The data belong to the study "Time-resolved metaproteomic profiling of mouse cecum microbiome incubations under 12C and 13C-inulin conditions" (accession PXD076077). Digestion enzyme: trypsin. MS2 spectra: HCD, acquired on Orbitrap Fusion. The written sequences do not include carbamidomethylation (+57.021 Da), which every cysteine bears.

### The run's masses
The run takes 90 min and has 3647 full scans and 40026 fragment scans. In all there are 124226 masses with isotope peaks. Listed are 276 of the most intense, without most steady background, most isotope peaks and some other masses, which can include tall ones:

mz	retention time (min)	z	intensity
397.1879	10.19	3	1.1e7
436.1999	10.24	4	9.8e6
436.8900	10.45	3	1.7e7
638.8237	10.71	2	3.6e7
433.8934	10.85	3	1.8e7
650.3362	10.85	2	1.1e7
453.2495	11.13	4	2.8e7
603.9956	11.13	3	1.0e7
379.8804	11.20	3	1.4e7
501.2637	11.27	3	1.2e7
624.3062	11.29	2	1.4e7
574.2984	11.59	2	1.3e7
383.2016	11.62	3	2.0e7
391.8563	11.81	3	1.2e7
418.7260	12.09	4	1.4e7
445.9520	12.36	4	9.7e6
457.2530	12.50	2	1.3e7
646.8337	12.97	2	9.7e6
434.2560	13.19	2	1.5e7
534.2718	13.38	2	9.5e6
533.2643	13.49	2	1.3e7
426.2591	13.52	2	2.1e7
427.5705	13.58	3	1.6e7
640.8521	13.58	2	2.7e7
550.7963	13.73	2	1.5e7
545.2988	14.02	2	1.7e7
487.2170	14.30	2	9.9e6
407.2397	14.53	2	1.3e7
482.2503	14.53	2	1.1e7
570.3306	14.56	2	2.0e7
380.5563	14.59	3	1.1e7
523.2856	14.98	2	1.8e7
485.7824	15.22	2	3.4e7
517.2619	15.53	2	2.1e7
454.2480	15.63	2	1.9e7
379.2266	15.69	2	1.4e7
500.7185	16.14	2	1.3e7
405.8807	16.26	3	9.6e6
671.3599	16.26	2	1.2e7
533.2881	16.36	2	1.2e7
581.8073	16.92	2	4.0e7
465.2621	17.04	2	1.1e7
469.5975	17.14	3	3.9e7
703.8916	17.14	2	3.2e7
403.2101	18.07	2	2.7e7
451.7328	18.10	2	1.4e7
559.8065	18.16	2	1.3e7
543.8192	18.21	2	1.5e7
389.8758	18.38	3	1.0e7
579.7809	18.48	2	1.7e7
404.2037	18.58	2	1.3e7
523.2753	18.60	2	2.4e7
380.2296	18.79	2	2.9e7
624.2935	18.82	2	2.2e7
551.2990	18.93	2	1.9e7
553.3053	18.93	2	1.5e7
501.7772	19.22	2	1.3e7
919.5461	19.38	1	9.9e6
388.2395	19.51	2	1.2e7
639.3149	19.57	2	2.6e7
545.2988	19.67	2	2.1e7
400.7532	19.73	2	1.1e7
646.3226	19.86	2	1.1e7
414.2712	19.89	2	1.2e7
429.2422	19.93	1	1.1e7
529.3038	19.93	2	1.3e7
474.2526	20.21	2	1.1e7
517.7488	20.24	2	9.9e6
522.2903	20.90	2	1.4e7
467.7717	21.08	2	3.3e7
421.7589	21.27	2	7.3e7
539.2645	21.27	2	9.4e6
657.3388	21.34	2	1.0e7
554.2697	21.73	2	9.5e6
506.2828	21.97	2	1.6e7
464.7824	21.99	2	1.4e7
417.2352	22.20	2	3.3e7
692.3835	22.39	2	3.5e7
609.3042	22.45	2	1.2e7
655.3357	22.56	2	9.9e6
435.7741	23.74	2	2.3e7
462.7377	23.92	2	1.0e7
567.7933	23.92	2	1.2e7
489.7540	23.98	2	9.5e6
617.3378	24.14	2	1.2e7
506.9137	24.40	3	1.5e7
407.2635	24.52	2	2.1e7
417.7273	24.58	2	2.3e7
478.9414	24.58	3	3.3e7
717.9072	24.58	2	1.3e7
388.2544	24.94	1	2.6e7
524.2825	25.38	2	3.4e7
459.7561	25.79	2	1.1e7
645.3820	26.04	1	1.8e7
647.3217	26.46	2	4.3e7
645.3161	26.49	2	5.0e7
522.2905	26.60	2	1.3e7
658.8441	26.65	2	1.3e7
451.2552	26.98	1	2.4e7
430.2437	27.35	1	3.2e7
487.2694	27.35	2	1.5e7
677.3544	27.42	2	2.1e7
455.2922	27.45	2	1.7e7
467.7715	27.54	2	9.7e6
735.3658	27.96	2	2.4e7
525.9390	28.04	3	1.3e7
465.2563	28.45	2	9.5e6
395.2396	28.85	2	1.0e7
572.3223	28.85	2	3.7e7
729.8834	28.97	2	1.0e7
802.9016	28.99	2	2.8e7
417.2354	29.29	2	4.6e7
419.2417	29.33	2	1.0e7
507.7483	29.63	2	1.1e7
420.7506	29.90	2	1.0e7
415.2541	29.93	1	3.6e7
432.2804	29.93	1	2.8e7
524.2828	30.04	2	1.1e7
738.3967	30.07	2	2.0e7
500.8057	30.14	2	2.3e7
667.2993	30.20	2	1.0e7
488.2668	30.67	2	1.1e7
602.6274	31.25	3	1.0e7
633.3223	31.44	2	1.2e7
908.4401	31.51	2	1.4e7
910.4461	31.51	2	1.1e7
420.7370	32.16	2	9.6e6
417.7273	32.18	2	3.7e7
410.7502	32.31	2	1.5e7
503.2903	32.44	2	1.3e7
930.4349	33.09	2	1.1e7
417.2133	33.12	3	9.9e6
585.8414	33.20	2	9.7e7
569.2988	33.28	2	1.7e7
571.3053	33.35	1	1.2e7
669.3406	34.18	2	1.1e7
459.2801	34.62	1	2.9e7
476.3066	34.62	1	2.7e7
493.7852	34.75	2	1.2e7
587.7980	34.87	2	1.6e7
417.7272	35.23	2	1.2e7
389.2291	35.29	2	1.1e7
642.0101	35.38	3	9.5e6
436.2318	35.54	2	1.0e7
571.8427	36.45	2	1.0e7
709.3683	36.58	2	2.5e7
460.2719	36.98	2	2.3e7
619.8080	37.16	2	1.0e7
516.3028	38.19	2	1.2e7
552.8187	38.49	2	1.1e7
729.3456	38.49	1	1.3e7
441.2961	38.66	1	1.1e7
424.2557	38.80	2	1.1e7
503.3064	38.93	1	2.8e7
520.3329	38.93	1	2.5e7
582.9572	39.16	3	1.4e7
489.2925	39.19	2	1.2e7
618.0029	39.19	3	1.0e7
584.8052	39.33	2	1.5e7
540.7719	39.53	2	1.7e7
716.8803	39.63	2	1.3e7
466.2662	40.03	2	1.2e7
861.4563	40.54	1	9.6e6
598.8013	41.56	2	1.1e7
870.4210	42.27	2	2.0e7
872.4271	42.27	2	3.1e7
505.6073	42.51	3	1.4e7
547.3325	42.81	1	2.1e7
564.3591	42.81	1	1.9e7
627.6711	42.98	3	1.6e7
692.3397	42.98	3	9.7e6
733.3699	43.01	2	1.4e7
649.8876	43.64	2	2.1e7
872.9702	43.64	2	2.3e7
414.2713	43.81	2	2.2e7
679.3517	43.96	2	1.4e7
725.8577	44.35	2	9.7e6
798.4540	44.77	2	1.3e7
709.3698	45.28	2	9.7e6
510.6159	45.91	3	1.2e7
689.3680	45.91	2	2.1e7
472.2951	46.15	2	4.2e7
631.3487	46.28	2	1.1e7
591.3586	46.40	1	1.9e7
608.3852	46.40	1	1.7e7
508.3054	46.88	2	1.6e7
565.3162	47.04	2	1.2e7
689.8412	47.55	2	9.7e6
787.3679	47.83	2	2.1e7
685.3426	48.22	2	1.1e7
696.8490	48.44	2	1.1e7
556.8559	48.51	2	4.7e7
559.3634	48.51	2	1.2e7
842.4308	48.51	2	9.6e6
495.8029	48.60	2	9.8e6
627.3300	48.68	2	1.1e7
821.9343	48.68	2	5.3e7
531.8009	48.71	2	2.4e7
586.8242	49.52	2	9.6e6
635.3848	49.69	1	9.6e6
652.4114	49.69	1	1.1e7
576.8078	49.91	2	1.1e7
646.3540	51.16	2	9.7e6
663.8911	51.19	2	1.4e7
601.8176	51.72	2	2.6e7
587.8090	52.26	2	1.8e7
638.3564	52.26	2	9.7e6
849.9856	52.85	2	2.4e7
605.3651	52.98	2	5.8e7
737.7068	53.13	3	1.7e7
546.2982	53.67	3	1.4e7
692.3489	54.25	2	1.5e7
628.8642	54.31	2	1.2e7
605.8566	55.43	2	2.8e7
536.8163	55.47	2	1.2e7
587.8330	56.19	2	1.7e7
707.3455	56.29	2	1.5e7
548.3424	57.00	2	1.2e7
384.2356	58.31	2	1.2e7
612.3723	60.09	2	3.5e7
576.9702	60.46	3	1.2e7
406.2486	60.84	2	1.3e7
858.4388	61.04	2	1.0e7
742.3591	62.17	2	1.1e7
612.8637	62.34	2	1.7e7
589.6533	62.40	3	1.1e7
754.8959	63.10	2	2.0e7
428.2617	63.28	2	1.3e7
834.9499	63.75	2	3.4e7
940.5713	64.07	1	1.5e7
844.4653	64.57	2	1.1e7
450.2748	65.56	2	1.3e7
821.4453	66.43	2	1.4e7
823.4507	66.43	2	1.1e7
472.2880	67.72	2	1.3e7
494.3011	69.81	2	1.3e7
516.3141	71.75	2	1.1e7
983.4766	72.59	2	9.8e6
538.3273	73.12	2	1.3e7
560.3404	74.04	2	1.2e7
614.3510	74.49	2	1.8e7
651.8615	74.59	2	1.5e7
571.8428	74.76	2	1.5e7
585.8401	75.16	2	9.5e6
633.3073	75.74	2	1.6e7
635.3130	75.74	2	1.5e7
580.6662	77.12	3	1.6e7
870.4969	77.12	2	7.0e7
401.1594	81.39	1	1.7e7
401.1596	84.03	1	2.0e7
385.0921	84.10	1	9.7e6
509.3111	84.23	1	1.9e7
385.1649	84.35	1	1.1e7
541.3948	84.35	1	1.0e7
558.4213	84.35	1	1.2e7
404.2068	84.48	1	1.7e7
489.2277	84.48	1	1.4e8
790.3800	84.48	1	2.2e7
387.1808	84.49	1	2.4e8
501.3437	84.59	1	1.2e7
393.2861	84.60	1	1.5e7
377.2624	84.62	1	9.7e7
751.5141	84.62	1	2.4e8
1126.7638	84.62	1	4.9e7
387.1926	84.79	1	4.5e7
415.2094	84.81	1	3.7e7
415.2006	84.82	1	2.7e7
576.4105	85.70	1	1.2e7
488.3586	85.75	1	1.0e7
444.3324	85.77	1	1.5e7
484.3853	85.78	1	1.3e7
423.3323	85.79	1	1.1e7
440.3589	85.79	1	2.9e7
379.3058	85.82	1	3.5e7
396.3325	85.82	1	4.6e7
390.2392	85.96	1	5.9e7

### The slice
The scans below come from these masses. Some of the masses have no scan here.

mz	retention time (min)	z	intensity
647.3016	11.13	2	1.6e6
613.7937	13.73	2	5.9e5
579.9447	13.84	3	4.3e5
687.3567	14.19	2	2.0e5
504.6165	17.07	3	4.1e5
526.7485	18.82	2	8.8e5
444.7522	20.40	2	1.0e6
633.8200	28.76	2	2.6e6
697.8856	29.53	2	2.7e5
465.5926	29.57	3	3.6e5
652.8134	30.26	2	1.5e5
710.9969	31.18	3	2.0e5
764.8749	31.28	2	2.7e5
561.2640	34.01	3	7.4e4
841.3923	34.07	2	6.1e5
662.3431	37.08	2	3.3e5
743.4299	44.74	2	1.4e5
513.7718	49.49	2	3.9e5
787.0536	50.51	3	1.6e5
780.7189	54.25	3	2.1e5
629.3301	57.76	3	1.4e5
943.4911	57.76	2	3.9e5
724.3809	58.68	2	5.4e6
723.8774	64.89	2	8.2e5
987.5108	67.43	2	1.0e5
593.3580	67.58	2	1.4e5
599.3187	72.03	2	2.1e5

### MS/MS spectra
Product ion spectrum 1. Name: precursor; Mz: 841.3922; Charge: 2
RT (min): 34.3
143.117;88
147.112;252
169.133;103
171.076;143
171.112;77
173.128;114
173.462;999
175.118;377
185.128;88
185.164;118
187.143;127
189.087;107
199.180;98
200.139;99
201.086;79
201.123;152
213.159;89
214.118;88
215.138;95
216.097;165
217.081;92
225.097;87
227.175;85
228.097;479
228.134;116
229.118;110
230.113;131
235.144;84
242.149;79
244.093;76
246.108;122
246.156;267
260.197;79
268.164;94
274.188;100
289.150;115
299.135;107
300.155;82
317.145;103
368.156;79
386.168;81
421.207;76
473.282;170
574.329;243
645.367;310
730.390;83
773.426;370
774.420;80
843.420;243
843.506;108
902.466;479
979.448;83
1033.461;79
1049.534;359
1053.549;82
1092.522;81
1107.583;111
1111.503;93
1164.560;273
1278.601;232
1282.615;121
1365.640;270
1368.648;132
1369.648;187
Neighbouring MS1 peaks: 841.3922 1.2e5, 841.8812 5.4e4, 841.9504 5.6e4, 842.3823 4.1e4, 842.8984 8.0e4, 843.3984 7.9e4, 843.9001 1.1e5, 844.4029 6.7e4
Leading candidate: STGASNDFEQATNIAR
ID confidence: 0.99
Matched peaks: {"171.076": "b(2)-H2O", "175.118": "y(1)", "185.128": "internal-IA", "189.087": "b(2)", "200.139": "internal-NI-CO", "216.097": "internal-TN", "228.097": "b(3)-H2O", "228.134": "internal-NI", "230.113": "internal-TGA", "246.108": "b(3)", "246.156": "y(2)", "289.150": "a(4)", "299.135": "b(4)-H2O", "317.145": "b(4)", "386.168": "b(5)-H2O", "473.282": "y(4)", "574.329": "y(5)", "645.367": "y(6)", "773.426": "y(7)", "902.466": "y(8)", "1049.534": "y(9)", "1164.560": "y(10)", "1278.601": "y(11)", "1365.640": "y(12)"}

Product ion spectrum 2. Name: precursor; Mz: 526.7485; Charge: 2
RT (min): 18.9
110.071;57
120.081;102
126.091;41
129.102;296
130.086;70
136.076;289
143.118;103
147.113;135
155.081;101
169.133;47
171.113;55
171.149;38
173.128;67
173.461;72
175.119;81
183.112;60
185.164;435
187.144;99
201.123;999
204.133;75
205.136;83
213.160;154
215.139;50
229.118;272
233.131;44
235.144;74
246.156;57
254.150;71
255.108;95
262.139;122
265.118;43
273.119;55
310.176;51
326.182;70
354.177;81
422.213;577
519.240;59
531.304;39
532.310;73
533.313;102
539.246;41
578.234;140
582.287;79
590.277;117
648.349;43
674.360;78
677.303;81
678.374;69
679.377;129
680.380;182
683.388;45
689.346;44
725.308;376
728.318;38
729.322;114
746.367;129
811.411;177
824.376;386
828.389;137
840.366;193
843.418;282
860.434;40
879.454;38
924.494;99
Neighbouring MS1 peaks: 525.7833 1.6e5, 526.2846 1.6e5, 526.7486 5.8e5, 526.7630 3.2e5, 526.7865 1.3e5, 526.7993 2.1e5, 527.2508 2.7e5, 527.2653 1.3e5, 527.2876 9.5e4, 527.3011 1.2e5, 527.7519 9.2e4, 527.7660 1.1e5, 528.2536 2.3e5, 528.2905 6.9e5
Leading candidate: DIVGEDNYK
ID confidence: 0.99
Matched peaks: {"129.102": "y(1)-H2O", "130.086": "y(1)-NH3", "136.076": "imm. Y", "147.113": "y(1)", "201.123": "a(2)", "229.118": "b(2)", "310.176": "y(2)", "539.246": "y(4)", "725.308": "y(6)", "824.376": "y(7)"}

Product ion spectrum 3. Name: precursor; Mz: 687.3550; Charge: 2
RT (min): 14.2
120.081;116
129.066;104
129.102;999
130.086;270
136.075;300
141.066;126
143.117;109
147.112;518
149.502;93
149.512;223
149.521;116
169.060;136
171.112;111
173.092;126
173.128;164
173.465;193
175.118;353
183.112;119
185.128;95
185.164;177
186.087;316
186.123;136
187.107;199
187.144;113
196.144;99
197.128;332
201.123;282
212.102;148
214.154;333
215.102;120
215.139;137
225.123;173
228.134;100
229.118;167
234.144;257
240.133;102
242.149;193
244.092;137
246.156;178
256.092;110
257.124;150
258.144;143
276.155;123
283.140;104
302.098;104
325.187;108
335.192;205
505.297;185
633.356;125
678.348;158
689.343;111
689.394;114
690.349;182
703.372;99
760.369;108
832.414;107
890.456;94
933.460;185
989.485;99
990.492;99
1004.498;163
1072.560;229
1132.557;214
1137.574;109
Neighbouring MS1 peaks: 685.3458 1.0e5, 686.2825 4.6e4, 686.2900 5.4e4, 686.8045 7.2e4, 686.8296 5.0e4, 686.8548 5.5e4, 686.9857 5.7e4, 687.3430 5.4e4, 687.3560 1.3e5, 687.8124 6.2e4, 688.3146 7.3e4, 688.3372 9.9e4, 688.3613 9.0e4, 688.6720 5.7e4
Leading candidate: QLGANEQQGLTSK
ID confidence: 0.99
Matched peaks: {"129.102": "y(1)-H2O", "130.086": "y(1)-NH3", "147.112": "y(1)", "214.154": "a(2)", "225.123": "b(2)-NH3", "234.144": "y(2)", "242.149": "b(2)", "335.192": "y(3)", "505.297": "y(5)", "633.356": "y(6)", "678.348": "prec-H2O++", "890.456": "y(8)", "1004.498": "y(9)", "1132.557": "y(11)"}

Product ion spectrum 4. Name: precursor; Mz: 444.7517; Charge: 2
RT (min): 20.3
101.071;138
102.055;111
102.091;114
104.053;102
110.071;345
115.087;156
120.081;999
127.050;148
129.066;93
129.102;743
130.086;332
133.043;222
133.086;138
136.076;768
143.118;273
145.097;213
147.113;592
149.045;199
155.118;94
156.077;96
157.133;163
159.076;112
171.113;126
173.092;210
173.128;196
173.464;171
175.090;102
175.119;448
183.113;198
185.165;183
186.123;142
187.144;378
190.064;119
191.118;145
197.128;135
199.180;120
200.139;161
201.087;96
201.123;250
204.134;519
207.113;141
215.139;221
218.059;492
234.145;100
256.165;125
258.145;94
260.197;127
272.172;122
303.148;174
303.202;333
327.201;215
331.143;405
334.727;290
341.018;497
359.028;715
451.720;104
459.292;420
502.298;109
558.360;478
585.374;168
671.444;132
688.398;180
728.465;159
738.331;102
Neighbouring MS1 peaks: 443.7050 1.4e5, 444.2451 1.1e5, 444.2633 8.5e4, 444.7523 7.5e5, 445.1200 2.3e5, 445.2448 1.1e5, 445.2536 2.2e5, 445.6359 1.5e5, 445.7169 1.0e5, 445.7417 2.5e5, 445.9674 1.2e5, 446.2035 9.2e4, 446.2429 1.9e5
Leading candidate: CGIVGVVGK
ID confidence: 0.99
Matched peaks: {"129.102": "y(1)-H2O", "130.086": "y(1)-NH3", "133.043": "a(1)", "147.113": "y(1)", "186.123": "y(2)-H2O", "190.064": "a(2)", "204.134": "y(2)", "218.059": "b(2)", "256.165": "internal-VGV", "303.148": "a(3)", "303.202": "y(3)", "327.201": "internal-GIVG", "331.143": "b(3)", "459.292": "y(5)", "558.360": "y(6)", "671.444": "y(7)", "728.465": "y(8)"}

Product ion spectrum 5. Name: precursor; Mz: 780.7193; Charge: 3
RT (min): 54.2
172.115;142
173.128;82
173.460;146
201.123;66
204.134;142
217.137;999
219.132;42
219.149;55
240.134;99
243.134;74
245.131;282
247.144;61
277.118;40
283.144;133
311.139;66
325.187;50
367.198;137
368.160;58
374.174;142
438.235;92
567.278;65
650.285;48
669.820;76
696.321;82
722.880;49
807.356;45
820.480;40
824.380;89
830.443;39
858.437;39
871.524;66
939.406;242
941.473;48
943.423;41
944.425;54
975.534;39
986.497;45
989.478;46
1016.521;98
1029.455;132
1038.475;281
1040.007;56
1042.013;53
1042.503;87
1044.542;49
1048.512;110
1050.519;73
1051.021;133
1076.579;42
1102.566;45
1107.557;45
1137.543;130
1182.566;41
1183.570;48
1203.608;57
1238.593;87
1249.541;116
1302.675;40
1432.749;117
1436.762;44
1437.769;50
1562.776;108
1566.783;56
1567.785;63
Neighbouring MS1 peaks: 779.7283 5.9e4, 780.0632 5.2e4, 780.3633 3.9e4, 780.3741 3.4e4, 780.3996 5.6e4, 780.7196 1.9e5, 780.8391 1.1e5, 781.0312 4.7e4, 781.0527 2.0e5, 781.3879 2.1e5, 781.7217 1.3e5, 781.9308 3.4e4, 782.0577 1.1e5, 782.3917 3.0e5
Leading candidate: MIEFEKPNITVVDQEEAYGK
ID confidence: 0.99
Matched peaks: {"173.128": "internal-TV-CO", "201.123": "internal-TV", "204.134": "y(2)", "217.137": "a(2)", "243.134": "internal-IE", "245.131": "b(2)", "277.118": "internal-EF", "325.187": "internal-PNI", "367.198": "y(3)", "374.174": "b(3)", "438.235": "y(4)", "567.278": "y(5)", "650.285": "b(5)", "696.321": "y(6)", "807.356": "y(7)-NH3", "824.380": "y(7)", "939.406": "y(8)", "989.478": "b(8)", "1038.475": "y(9)", "1040.007": "y(18)-NH3++", "1048.512": "y(18)++", "1102.566": "b(9)", "1137.543": "y(10)", "1203.608": "b(10)", "1238.593": "y(11)", "1302.675": "b(11)", "1562.776": "y(14)"}

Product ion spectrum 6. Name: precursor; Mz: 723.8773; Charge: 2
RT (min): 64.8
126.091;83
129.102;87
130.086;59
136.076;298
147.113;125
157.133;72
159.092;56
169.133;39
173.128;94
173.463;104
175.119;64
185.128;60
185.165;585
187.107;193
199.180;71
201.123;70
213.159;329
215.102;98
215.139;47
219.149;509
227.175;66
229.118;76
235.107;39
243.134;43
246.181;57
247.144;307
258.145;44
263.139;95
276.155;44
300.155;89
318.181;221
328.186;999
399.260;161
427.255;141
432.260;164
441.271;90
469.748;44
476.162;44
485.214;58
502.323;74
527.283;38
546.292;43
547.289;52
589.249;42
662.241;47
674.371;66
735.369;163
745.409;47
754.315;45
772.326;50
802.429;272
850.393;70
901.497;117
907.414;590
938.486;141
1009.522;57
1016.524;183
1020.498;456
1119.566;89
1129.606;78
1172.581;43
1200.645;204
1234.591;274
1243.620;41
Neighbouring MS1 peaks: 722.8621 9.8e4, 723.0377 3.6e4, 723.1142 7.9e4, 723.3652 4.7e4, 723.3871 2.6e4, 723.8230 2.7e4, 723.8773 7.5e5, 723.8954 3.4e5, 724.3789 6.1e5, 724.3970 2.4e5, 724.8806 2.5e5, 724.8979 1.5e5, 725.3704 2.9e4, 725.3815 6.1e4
Leading candidate: VLDVLGDSTDWVK
ID confidence: 0.99
Matched peaks: {"129.102": "y(1)-H2O", "130.086": "y(1)-NH3", "147.113": "y(1)", "159.092": "imm. W", "185.165": "a(2)", "187.107": "internal-DV-CO", "201.123": "internal-LD-CO", "213.159": "b(2)", "215.102": "internal-DV", "229.118": "internal-LD", "246.181": "y(2)", "328.186": "b(3)", "399.260": "a(4)", "427.255": "b(4)", "432.260": "y(3)", "441.271": "internal-LDVL", "547.289": "y(4)", "735.369": "y(6)", "850.393": "y(7)", "907.414": "y(8)", "1020.498": "y(9)", "1119.566": "y(10)", "1234.591": "y(11)"}

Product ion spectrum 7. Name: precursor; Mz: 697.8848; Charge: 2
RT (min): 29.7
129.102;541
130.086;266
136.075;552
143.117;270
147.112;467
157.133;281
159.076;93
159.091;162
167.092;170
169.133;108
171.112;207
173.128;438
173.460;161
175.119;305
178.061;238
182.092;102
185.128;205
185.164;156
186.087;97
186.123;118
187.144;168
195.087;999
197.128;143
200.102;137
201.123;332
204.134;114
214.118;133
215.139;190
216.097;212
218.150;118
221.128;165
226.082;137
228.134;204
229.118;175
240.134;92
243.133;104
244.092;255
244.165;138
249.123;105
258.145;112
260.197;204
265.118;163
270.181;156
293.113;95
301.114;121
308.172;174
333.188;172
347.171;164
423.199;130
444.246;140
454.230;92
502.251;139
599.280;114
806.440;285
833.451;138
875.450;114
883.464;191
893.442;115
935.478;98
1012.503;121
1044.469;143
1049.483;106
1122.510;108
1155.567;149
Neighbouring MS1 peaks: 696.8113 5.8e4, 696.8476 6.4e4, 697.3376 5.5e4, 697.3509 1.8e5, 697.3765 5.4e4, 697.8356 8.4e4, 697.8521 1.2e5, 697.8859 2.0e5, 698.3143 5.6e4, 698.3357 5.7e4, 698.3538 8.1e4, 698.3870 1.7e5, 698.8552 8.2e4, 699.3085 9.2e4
Leading candidate: GLVLHQDSIDAVK
ID confidence: 0.90
Matched peaks: {"129.102": "y(1)-H2O", "130.086": "y(1)-NH3", "143.117": "a(2)", "147.112": "y(1)", "171.112": "b(2)", "270.181": "b(3)", "308.172": "y(6)-NH3++", "875.450": "y(8)", "1012.503": "y(9)"}

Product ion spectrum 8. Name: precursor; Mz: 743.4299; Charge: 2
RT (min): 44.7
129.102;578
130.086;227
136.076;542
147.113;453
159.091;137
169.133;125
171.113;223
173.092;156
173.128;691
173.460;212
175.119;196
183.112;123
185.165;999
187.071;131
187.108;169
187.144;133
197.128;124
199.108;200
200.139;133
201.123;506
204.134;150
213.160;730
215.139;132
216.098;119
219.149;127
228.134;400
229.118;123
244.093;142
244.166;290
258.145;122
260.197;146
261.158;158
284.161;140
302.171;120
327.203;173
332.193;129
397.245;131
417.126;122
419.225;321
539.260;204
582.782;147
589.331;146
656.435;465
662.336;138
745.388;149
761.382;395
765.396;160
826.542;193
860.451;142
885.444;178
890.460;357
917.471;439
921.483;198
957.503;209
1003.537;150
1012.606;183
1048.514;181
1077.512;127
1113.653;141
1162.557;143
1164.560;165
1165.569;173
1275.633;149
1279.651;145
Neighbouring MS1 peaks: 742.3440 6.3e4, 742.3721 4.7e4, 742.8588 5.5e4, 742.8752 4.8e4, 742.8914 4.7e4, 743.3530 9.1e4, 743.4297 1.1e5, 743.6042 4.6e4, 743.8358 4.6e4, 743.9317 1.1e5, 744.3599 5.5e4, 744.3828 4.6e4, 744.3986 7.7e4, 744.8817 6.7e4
Leading candidate: TVTATGEGIPTVVIK
ID confidence: 0.99
Matched peaks: {"129.102": "y(1)-H2O", "130.086": "y(1)-NH3", "147.113": "y(1)", "173.128": "a(2)", "183.112": "b(2)-H2O", "201.123": "b(2)", "244.093": "internal-GEG", "260.197": "y(2)", "284.161": "b(3)-H2O", "302.171": "b(3)", "397.245": "internal-PTVV", "656.435": "y(6)", "826.542": "y(8)", "1012.606": "y(10)", "1113.653": "y(11)"}
Further peaks fit a co-eluting peptide: IVLNMGVGDAVSNAK, 2+, precursor 744.40. Ions: b(2) 213.160, y(3) 332.193, y(4) 419.225, y(6) 589.331, y(8) 761.382, y(9) 860.451, y(10) 917.471, y(11) 1048.514, y(12) 1162.557, y(13) 1275.633

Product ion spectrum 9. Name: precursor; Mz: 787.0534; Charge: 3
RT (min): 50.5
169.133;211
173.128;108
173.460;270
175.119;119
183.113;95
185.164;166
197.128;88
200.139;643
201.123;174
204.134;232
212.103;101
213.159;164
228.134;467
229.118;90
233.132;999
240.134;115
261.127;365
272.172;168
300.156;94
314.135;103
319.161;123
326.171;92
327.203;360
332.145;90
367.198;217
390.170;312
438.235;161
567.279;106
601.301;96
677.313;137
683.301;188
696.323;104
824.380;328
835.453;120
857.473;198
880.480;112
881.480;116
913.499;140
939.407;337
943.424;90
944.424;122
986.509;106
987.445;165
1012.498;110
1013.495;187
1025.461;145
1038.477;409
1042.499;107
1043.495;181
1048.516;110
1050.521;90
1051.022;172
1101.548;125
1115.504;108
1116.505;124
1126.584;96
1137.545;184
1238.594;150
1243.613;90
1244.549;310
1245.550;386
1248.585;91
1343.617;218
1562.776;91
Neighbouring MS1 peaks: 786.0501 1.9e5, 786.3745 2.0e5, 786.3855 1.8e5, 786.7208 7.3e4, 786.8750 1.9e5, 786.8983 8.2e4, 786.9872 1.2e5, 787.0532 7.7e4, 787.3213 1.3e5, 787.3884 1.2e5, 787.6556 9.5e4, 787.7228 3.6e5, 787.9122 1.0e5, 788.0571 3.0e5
Leading candidate: M(+15.99)IEFEKPNITVVDQEEAYGK isolated at M+3
ID confidence: 0.99
Matched peaks: {"197.128": "b(2)-CH4SO", "204.134": "y(2)", "233.132": "a(2)", "261.127": "b(2)", "326.171": "b(3)-CH4SO", "367.198": "y(3)", "390.170": "b(3)", "438.235": "y(4)", "567.279": "y(5)", "601.301": "b(10)-H2O++", "696.323": "y(6)", "824.380": "y(7)", "939.407": "y(8)", "1038.477": "y(9)", "1048.516": "y(18)++", "1137.545": "y(10)", "1238.594": "y(11)", "1562.776": "y(14)"}

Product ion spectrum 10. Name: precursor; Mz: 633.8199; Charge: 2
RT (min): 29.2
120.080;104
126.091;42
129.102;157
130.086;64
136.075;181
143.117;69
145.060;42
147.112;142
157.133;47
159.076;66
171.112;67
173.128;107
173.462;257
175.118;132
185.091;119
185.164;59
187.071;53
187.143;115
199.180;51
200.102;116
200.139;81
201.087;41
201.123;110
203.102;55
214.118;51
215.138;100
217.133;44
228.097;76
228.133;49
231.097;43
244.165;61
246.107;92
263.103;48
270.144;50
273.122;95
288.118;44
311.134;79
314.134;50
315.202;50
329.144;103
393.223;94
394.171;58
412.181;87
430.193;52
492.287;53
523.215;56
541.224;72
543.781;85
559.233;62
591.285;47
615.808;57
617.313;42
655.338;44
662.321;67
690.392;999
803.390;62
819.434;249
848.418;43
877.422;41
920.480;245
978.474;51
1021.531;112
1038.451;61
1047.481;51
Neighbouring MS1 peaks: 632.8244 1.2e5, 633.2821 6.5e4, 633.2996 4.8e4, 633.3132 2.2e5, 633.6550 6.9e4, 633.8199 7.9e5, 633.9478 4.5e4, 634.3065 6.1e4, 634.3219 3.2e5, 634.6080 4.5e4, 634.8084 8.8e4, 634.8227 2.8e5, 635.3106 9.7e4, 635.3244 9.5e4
Leading candidate: SGTTTEPSIAFR
ID confidence: 0.99
Matched peaks: {"120.080": "imm. F", "145.060": "b(2)", "175.118": "y(1)", "228.097": "b(3)-H2O", "246.107": "b(3)", "314.134": "internal-EPS", "329.144": "b(4)-H2O", "393.223": "y(3)", "430.193": "b(5)-H2O", "559.233": "b(6)-H2O", "690.392": "y(6)", "819.434": "y(7)", "920.480": "y(8)", "1021.531": "y(9)"}

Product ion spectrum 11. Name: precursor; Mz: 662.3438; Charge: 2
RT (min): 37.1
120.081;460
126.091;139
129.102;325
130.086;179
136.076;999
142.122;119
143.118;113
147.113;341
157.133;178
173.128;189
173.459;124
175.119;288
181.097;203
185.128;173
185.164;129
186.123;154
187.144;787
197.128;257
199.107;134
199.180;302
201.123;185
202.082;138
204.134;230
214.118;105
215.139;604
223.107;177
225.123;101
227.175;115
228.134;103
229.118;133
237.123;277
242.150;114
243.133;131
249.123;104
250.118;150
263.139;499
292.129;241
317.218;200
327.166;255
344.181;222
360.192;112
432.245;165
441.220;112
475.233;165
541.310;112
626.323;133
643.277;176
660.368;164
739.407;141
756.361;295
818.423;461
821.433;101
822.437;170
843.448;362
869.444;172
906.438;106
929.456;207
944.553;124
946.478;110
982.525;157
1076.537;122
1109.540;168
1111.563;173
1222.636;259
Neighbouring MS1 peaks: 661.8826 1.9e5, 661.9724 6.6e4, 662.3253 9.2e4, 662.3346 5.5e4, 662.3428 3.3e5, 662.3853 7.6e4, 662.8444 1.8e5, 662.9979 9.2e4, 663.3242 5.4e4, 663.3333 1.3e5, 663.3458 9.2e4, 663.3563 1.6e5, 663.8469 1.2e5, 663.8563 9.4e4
Leading candidate: ITYQGTDIDLGK
ID confidence: 0.99
Matched peaks: {"129.102": "y(1)-H2O", "130.086": "y(1)-NH3", "136.076": "imm. Y", "147.113": "y(1)", "186.123": "y(2)-H2O", "187.144": "a(2)", "197.128": "b(2)-H2O", "204.134": "y(2)", "215.139": "b(2)", "317.218": "y(3)", "360.192": "b(3)-H2O", "432.245": "y(4)", "818.423": "y(8)", "929.456": "y(9)-NH3", "946.478": "y(9)", "1109.540": "y(10)"}

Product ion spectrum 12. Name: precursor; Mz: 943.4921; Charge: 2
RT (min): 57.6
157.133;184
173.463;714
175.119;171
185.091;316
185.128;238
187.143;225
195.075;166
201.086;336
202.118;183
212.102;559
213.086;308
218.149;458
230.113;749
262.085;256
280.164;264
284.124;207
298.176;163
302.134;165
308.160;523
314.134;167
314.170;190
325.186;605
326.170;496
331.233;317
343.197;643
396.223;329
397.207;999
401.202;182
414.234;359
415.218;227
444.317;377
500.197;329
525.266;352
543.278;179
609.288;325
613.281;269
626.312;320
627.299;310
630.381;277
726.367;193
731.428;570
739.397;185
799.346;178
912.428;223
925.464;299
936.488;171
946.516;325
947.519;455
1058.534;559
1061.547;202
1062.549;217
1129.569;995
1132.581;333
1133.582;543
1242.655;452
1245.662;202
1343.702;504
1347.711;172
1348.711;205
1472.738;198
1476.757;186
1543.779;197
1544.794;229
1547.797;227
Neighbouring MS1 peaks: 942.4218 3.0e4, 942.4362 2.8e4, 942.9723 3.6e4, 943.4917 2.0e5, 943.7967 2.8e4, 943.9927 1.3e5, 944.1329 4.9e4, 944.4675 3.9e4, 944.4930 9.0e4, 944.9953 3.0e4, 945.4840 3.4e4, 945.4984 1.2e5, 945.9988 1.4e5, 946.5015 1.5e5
Leading candidate: QTLAETLADPDTGEIIAK
ID confidence: 0.99
Matched peaks: {"157.133": "internal-LA-CO", "185.128": "internal-LA", "201.086": "internal-AE", "202.118": "a(2)", "212.102": "b(2)-H2O", "213.086": "b(2)-NH3", "218.149": "y(2)", "230.113": "b(2)", "284.124": "internal-ADP", "302.134": "internal-AET", "314.134": "internal-PDT", "314.170": "internal-LAE", "325.186": "b(3)-H2O", "326.170": "b(3)-NH3", "331.233": "y(3)", "343.197": "b(3)", "396.223": "b(4)-H2O", "397.207": "b(4)-NH3", "401.202": "internal-TLAD", "414.234": "b(4)", "415.218": "internal-TLAE", "444.317": "y(4)", "500.197": "internal-PDTGE", "525.266": "b(5)-H2O", "543.278": "b(5)", "613.281": "internal-PDTGEI", "626.312": "b(6)-H2O", "627.299": "b(6)-NH3", "630.381": "y(6)", "731.428": "y(7)", "739.397": "b(7)-H2O", "925.464": "b(9)-H2O", "1058.534": "y(10)", "1129.569": "y(11)", "1242.655": "y(12)", "1343.702": "y(13)", "1472.738": "y(14)", "1543.779": "y(15)", "1544.794": "y(15) iso1"}

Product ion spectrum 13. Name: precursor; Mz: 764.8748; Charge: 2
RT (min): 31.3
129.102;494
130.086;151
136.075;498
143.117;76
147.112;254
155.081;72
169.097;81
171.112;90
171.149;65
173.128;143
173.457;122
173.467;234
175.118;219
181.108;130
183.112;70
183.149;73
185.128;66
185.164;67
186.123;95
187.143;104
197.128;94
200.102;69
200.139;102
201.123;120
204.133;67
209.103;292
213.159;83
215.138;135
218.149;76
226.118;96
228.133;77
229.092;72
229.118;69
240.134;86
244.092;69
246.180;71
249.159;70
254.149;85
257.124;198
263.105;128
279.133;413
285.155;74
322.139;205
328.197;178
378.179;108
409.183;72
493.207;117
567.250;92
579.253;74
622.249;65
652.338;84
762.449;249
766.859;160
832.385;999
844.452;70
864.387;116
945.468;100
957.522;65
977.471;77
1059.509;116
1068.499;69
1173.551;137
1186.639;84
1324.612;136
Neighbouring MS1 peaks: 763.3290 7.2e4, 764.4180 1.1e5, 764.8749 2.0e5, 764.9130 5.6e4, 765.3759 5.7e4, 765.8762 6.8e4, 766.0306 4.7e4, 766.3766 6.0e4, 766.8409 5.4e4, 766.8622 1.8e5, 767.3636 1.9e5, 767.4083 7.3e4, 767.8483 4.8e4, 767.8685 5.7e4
Leading candidate: AGAGVNNIPLDKCAE
ID confidence: 0.99
Matched peaks: {"200.102": "b(3)", "257.124": "b(4)", "567.250": "b(7)-NH3", "622.249": "y(5)", "832.385": "y(7)", "945.468": "y(8)", "1059.509": "y(9)", "1173.551": "y(10)"}

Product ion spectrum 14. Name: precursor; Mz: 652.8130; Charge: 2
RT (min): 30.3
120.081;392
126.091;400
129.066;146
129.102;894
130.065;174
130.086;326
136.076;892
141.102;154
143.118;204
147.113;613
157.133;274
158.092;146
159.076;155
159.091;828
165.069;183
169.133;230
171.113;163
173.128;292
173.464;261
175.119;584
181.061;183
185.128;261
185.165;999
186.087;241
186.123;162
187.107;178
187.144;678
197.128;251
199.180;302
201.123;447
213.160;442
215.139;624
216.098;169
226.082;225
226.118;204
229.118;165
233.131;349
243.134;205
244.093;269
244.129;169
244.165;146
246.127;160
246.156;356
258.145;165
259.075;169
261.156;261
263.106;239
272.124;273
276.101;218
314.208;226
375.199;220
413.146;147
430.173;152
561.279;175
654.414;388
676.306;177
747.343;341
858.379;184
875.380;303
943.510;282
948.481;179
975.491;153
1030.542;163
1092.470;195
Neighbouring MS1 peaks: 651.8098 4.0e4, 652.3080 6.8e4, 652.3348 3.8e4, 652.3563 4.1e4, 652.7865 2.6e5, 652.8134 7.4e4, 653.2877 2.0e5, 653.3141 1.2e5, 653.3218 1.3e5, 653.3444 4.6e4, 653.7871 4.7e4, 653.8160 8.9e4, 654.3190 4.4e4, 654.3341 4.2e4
Leading candidate: not identified

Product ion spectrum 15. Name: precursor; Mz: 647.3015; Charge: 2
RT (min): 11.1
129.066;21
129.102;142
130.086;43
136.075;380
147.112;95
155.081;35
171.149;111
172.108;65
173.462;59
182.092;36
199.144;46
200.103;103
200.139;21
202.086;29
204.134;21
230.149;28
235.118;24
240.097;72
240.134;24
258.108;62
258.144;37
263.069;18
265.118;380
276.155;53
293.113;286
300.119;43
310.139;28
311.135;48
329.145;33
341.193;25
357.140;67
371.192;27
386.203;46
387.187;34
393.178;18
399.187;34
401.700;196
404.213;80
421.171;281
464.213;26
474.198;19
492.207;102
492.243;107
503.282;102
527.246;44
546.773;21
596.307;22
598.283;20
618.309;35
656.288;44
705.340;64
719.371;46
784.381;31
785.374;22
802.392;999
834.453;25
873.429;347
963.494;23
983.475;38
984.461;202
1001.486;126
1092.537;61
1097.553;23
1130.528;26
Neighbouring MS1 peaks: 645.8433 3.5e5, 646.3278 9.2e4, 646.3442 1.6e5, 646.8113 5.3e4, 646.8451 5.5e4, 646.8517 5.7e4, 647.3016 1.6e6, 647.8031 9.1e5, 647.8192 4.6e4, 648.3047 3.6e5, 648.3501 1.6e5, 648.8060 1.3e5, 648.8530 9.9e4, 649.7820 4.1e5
Leading candidate: YEQAPSDVQEK
ID confidence: 0.99
Matched peaks: {"129.102": "y(1)-H2O", "130.086": "y(1)-NH3", "136.075": "imm. Y", "147.112": "y(1)", "172.108": "internal-QA-CO", "200.103": "internal-QA", "240.097": "internal-EQ-H2O", "258.108": "internal-EQ", "258.144": "y(2)-H2O", "265.118": "a(2)", "276.155": "y(2)", "293.113": "b(2)", "300.119": "internal-PSD", "311.135": "internal-EQA-H2O", "329.145": "internal-EQA", "386.203": "y(3)-H2O", "387.187": "y(3)-NH3", "393.178": "a(3)", "399.187": "internal-PSDV", "401.700": "y(7)++", "404.213": "y(3)", "421.171": "b(3)", "464.213": "a(4)", "474.198": "b(4)-H2O", "492.207": "b(4)", "492.243": "y(9)-H2O++", "503.282": "y(4)", "527.246": "internal-PSDVQ", "618.309": "y(5)", "656.288": "internal-PSDVQE", "705.340": "y(6)", "784.381": "y(7)-H2O", "802.392": "y(7)", "873.429": "y(8)", "983.475": "y(9)-H2O", "984.461": "y(9)-NH3", "1001.486": "y(9)", "1130.528": "y(10)"}

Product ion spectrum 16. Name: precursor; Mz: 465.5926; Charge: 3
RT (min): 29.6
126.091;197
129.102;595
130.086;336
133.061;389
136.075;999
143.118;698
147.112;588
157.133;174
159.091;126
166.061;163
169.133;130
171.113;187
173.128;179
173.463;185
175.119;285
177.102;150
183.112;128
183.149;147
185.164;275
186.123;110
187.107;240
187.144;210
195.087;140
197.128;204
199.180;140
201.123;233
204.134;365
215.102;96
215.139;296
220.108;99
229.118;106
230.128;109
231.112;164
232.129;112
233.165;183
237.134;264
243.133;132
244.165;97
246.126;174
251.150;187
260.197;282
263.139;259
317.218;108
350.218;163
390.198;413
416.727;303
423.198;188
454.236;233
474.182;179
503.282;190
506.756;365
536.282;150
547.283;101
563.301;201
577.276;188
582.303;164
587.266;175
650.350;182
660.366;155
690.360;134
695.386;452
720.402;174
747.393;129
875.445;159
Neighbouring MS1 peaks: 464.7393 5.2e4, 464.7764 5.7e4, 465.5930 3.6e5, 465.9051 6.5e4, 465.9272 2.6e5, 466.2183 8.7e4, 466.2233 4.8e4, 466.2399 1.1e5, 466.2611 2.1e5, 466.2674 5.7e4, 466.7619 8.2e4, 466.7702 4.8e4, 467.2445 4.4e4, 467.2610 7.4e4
The same neutral mass as scan 7, at another charge and at about the same time. Shared peaks include scan 7's b(2), y(1) and y(8).
Leading candidate: GLVLHQDSIDAVK
ID confidence: 0.99
Matched peaks: {"129.102": "y(1)-H2O", "130.086": "y(1)-NH3", "143.118": "a(2)", "147.112": "y(1)", "171.113": "b(2)", "317.218": "y(3)", "350.218": "internal-VLH", "506.756": "y(9)++", "563.301": "y(10)++", "660.366": "y(12)-H2O++", "747.393": "y(7)", "875.445": "y(8)"}

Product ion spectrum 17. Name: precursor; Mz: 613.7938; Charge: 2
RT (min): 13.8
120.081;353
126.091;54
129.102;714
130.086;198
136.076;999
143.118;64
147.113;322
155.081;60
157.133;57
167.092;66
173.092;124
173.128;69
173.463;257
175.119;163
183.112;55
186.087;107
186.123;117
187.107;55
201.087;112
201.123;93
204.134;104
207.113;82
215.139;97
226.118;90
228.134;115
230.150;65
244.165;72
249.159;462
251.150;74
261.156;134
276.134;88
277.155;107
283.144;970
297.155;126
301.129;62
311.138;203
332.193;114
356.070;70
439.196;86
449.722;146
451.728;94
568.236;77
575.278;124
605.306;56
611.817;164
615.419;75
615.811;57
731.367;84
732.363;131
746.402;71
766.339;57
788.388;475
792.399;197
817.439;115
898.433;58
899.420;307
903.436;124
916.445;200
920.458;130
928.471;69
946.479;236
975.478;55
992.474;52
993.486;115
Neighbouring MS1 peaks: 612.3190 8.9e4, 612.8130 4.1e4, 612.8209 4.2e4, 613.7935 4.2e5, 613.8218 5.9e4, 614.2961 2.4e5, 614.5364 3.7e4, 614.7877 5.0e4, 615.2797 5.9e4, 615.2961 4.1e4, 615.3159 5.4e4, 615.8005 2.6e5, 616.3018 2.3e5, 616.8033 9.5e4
Leading candidate: YFQGGVNEANK
ID confidence: 0.99
Matched peaks: {"120.081": "imm. F", "129.102": "y(1)-H2O", "130.086": "y(1)-NH3", "136.076": "imm. Y", "147.113": "y(1)", "173.092": "internal-EA-CO", "186.087": "internal-QG", "201.087": "internal-EA", "261.156": "y(2)", "276.134": "internal-FQ", "283.144": "a(2)", "311.138": "b(2)", "332.193": "y(3)", "439.196": "b(3)", "449.722": "y(9)-H2O++", "575.278": "y(5)", "731.367": "y(7)", "788.388": "y(8)", "898.433": "y(9)-H2O", "899.420": "y(9)-NH3", "916.445": "y(9)"}

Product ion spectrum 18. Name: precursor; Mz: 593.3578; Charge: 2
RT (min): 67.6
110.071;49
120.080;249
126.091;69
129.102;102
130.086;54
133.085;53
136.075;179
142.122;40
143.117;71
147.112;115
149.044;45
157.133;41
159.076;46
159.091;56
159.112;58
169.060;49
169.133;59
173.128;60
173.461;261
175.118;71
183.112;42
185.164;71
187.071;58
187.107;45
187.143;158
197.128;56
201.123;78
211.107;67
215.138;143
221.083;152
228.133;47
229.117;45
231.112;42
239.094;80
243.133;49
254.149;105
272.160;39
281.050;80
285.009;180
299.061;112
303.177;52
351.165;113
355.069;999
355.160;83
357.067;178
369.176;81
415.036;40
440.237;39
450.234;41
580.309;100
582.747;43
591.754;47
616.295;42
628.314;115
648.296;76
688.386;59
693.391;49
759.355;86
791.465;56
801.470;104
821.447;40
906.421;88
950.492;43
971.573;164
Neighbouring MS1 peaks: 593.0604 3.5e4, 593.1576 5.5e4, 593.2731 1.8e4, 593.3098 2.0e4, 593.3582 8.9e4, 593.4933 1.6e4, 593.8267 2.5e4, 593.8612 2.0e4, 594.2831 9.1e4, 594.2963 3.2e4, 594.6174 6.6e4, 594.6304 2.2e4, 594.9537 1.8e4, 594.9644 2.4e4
Leading candidate: LTGLLDLALEK
ID confidence: 0.99
Matched peaks: {"129.102": "y(1)-H2O", "130.086": "y(1)-NH3", "147.112": "y(1)", "187.143": "a(2)", "197.128": "b(2)-H2O", "215.138": "b(2)", "254.149": "b(3)-H2O", "272.160": "b(3)", "688.386": "y(6)", "801.470": "y(7)", "971.573": "y(9)"}
Further peaks fit a co-eluting peptide: EGLSVLEM(+15.99)FMSTHGAR, 3+, precursor 594.28. Ions: y(1) 175.118, b(2) 187.071, y(3) 303.177, y(4) 440.237, y(6) 628.314, y(7) 759.355, y(8) 906.421

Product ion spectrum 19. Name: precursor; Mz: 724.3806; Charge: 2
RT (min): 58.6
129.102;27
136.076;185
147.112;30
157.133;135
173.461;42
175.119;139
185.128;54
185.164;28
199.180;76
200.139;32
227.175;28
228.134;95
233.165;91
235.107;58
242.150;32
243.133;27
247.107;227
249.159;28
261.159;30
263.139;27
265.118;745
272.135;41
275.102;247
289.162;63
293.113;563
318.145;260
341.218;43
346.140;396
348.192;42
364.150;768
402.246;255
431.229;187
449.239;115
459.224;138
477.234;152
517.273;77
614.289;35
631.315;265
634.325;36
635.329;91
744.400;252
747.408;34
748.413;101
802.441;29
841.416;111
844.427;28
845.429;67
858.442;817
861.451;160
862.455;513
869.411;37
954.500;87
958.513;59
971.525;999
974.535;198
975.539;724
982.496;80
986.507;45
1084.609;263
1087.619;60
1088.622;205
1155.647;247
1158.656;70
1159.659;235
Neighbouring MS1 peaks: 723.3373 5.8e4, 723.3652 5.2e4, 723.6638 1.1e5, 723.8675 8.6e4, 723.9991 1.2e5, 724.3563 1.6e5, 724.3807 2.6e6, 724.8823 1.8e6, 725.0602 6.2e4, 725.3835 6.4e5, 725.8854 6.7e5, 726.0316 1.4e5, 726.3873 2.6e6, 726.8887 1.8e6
Leading candidate: EYAIINLNDLNR
ID confidence: 0.99
Matched peaks: {"136.076": "imm. Y", "157.133": "internal-AI-CO", "175.119": "y(1)", "185.128": "internal-AI", "199.180": "internal-II-CO", "200.139": "internal-IN-CO", "227.175": "internal-II", "228.134": "internal-IN", "235.107": "internal-YA", "265.118": "a(2)", "272.135": "y(2)-NH3", "275.102": "b(2)-H2O", "289.162": "y(2)", "293.113": "b(2)", "341.218": "internal-IIN", "346.140": "b(3)-H2O", "348.192": "internal-YAI", "364.150": "b(3)", "402.246": "y(3)", "449.239": "a(4)", "459.224": "b(4)-H2O", "477.234": "b(4)", "517.273": "y(4)", "614.289": "y(5)-NH3", "631.315": "y(5)", "744.400": "y(6)", "841.416": "y(7)-NH3", "858.442": "y(7)", "954.500": "y(8)-NH3", "971.525": "y(8)", "1084.609": "y(9)", "1155.647": "y(10)"}

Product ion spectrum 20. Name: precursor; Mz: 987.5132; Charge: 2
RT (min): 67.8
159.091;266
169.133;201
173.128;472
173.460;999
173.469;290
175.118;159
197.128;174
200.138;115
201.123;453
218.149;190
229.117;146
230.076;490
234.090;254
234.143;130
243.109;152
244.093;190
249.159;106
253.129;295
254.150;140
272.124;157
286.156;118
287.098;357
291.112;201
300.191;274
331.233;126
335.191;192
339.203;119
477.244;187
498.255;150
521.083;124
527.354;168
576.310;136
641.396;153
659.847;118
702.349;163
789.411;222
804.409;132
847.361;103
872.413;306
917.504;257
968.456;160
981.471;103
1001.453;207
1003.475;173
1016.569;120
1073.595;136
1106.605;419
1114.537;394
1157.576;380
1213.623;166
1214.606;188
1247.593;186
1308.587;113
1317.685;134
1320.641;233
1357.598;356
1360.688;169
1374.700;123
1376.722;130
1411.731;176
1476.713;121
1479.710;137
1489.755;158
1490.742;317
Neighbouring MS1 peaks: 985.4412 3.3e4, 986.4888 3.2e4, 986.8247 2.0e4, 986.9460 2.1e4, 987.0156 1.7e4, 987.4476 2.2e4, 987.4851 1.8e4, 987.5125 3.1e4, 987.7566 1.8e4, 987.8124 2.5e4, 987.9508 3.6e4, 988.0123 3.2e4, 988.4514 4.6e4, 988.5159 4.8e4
Leading candidate: TVVWNGPM(+15.99)GVFENPVLAK
ID confidence: 0.99
Matched peaks: {"159.091": "imm. W", "173.128": "a(2)", "200.138": "y(2)-H2O", "201.123": "b(2)", "218.149": "y(2)", "300.191": "b(3)", "331.233": "y(3)", "527.354": "y(5)", "641.396": "y(6)", "917.504": "y(8)", "1016.569": "y(9)", "1073.595": "y(10)", "1317.685": "y(12)", "1374.700": "y(13)"}

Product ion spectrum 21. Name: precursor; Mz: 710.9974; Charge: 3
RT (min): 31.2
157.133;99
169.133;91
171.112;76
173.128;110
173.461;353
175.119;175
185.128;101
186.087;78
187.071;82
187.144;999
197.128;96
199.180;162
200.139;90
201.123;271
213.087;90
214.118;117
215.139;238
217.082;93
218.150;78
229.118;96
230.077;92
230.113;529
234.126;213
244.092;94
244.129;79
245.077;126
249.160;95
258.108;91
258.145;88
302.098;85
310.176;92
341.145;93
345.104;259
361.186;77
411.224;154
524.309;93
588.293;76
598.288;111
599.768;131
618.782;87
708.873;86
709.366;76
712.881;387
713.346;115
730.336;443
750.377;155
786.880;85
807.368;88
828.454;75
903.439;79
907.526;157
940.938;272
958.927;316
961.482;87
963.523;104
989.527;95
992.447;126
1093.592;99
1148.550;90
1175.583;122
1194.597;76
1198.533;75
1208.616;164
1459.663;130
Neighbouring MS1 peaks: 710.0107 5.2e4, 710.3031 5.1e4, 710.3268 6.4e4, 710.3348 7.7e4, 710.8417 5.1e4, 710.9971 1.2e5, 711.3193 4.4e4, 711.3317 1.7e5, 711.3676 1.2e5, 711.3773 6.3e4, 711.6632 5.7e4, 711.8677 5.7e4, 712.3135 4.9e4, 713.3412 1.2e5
Leading candidate: TIDNDLPVTDHCPGYGSAAK
ID confidence: 0.90
Matched peaks: {"187.144": "a(2)", "197.128": "b(2)-H2O", "200.139": "y(2)-H2O", "201.123": "y(2)-NH3", "215.139": "b(2)", "218.150": "y(2)", "230.113": "internal-SAA", "345.104": "internal-DND", "730.336": "y(14)++", "750.377": "y(8)", "786.880": "y(15)++", "958.927": "y(18)++", "1459.663": "y(14)"}

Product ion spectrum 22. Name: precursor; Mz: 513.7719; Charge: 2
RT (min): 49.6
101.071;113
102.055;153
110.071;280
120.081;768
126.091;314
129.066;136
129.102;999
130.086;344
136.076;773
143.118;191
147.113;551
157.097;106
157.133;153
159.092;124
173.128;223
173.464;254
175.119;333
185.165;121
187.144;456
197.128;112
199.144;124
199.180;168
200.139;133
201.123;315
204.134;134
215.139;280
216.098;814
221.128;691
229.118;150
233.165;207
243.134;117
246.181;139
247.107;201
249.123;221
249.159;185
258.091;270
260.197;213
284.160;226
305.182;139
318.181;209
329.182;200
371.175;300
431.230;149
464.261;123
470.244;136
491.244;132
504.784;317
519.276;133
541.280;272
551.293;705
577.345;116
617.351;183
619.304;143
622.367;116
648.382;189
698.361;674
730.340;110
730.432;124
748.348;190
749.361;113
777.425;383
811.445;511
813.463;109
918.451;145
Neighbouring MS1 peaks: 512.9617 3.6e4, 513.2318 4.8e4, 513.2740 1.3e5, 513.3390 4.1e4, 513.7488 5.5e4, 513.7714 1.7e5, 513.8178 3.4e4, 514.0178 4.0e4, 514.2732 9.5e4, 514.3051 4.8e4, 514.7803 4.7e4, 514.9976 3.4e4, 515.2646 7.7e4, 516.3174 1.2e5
Leading candidate: TNLFSAAFR
ID confidence: 0.99
Matched peaks: {"120.081": "imm. F", "175.119": "y(1)", "216.098": "b(2)", "329.182": "b(3)", "464.261": "y(4)", "551.293": "y(5)", "698.361": "y(6)", "811.445": "y(7)"}

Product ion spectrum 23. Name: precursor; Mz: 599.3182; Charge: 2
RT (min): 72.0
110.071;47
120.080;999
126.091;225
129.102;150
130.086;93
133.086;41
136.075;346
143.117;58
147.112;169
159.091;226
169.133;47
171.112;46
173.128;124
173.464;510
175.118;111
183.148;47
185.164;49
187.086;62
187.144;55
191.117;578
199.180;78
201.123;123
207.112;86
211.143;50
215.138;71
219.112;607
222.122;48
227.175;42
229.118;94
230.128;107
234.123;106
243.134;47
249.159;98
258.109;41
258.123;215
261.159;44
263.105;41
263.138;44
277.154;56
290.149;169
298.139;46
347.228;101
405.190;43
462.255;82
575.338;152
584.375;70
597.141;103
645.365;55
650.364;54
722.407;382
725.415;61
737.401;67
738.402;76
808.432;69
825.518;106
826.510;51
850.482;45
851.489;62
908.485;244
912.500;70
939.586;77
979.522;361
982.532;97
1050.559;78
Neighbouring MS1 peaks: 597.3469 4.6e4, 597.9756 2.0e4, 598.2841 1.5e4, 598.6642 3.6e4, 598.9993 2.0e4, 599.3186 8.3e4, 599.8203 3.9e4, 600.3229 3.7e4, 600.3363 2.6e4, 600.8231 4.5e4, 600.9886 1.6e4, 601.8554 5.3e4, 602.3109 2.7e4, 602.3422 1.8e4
Leading candidate: FAAWFIDSIK
ID confidence: 0.99
Matched peaks: {"120.080": "imm. F", "129.102": "y(1)-H2O", "130.086": "y(1)-NH3", "147.112": "y(1)", "159.091": "imm. W", "173.128": "internal-SI-CO", "191.117": "a(2)", "201.123": "internal-SI", "219.112": "b(2)", "229.118": "internal-ID", "230.128": "internal-AW-CO", "258.123": "internal-AW", "261.159": "internal-FI", "290.149": "b(3)", "347.228": "y(3)", "405.190": "internal-AWF", "462.255": "y(4)", "575.338": "y(5)", "722.407": "y(6)", "908.485": "y(7)", "979.522": "y(8)", "1050.559": "y(9)"}

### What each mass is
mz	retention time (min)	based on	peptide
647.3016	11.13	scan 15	YEQAPSDVQEK
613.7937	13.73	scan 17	YFQGGVNEANK
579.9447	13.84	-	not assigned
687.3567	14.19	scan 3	QLGANEQQGLTSK
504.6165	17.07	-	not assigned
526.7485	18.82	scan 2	DIVGEDNYK
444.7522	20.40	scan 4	CGIVGVVGK
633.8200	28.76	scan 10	SGTTTEPSIAFR
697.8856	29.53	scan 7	GLVLHQDSIDAVK
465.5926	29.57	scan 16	GLVLHQDSIDAVK
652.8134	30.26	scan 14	not assigned
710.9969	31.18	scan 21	TIDNDLPVTDHCPGYGSAAK
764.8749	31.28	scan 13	AGAGVNNIPLDKCAE
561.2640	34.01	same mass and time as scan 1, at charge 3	STGASNDFEQATNIAR
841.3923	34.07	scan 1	STGASNDFEQATNIAR
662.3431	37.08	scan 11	ITYQGTDIDLGK
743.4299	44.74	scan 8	TVTATGEGIPTVVIK
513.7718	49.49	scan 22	TNLFSAAFR
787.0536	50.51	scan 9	M(+15.99)IEFEKPNITVVDQEEAYGK isolated at M+3
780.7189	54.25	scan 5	MIEFEKPNITVVDQEEAYGK
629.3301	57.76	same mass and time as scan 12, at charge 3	QTLAETLADPDTGEIIAK
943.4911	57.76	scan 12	QTLAETLADPDTGEIIAK
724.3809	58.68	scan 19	EYAIINLNDLNR
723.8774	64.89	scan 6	VLDVLGDSTDWVK
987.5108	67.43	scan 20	TVVWNGPM(+15.99)GVFENPVLAK
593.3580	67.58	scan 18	LTGLLDLALEK
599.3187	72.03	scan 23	FAAWFIDSIK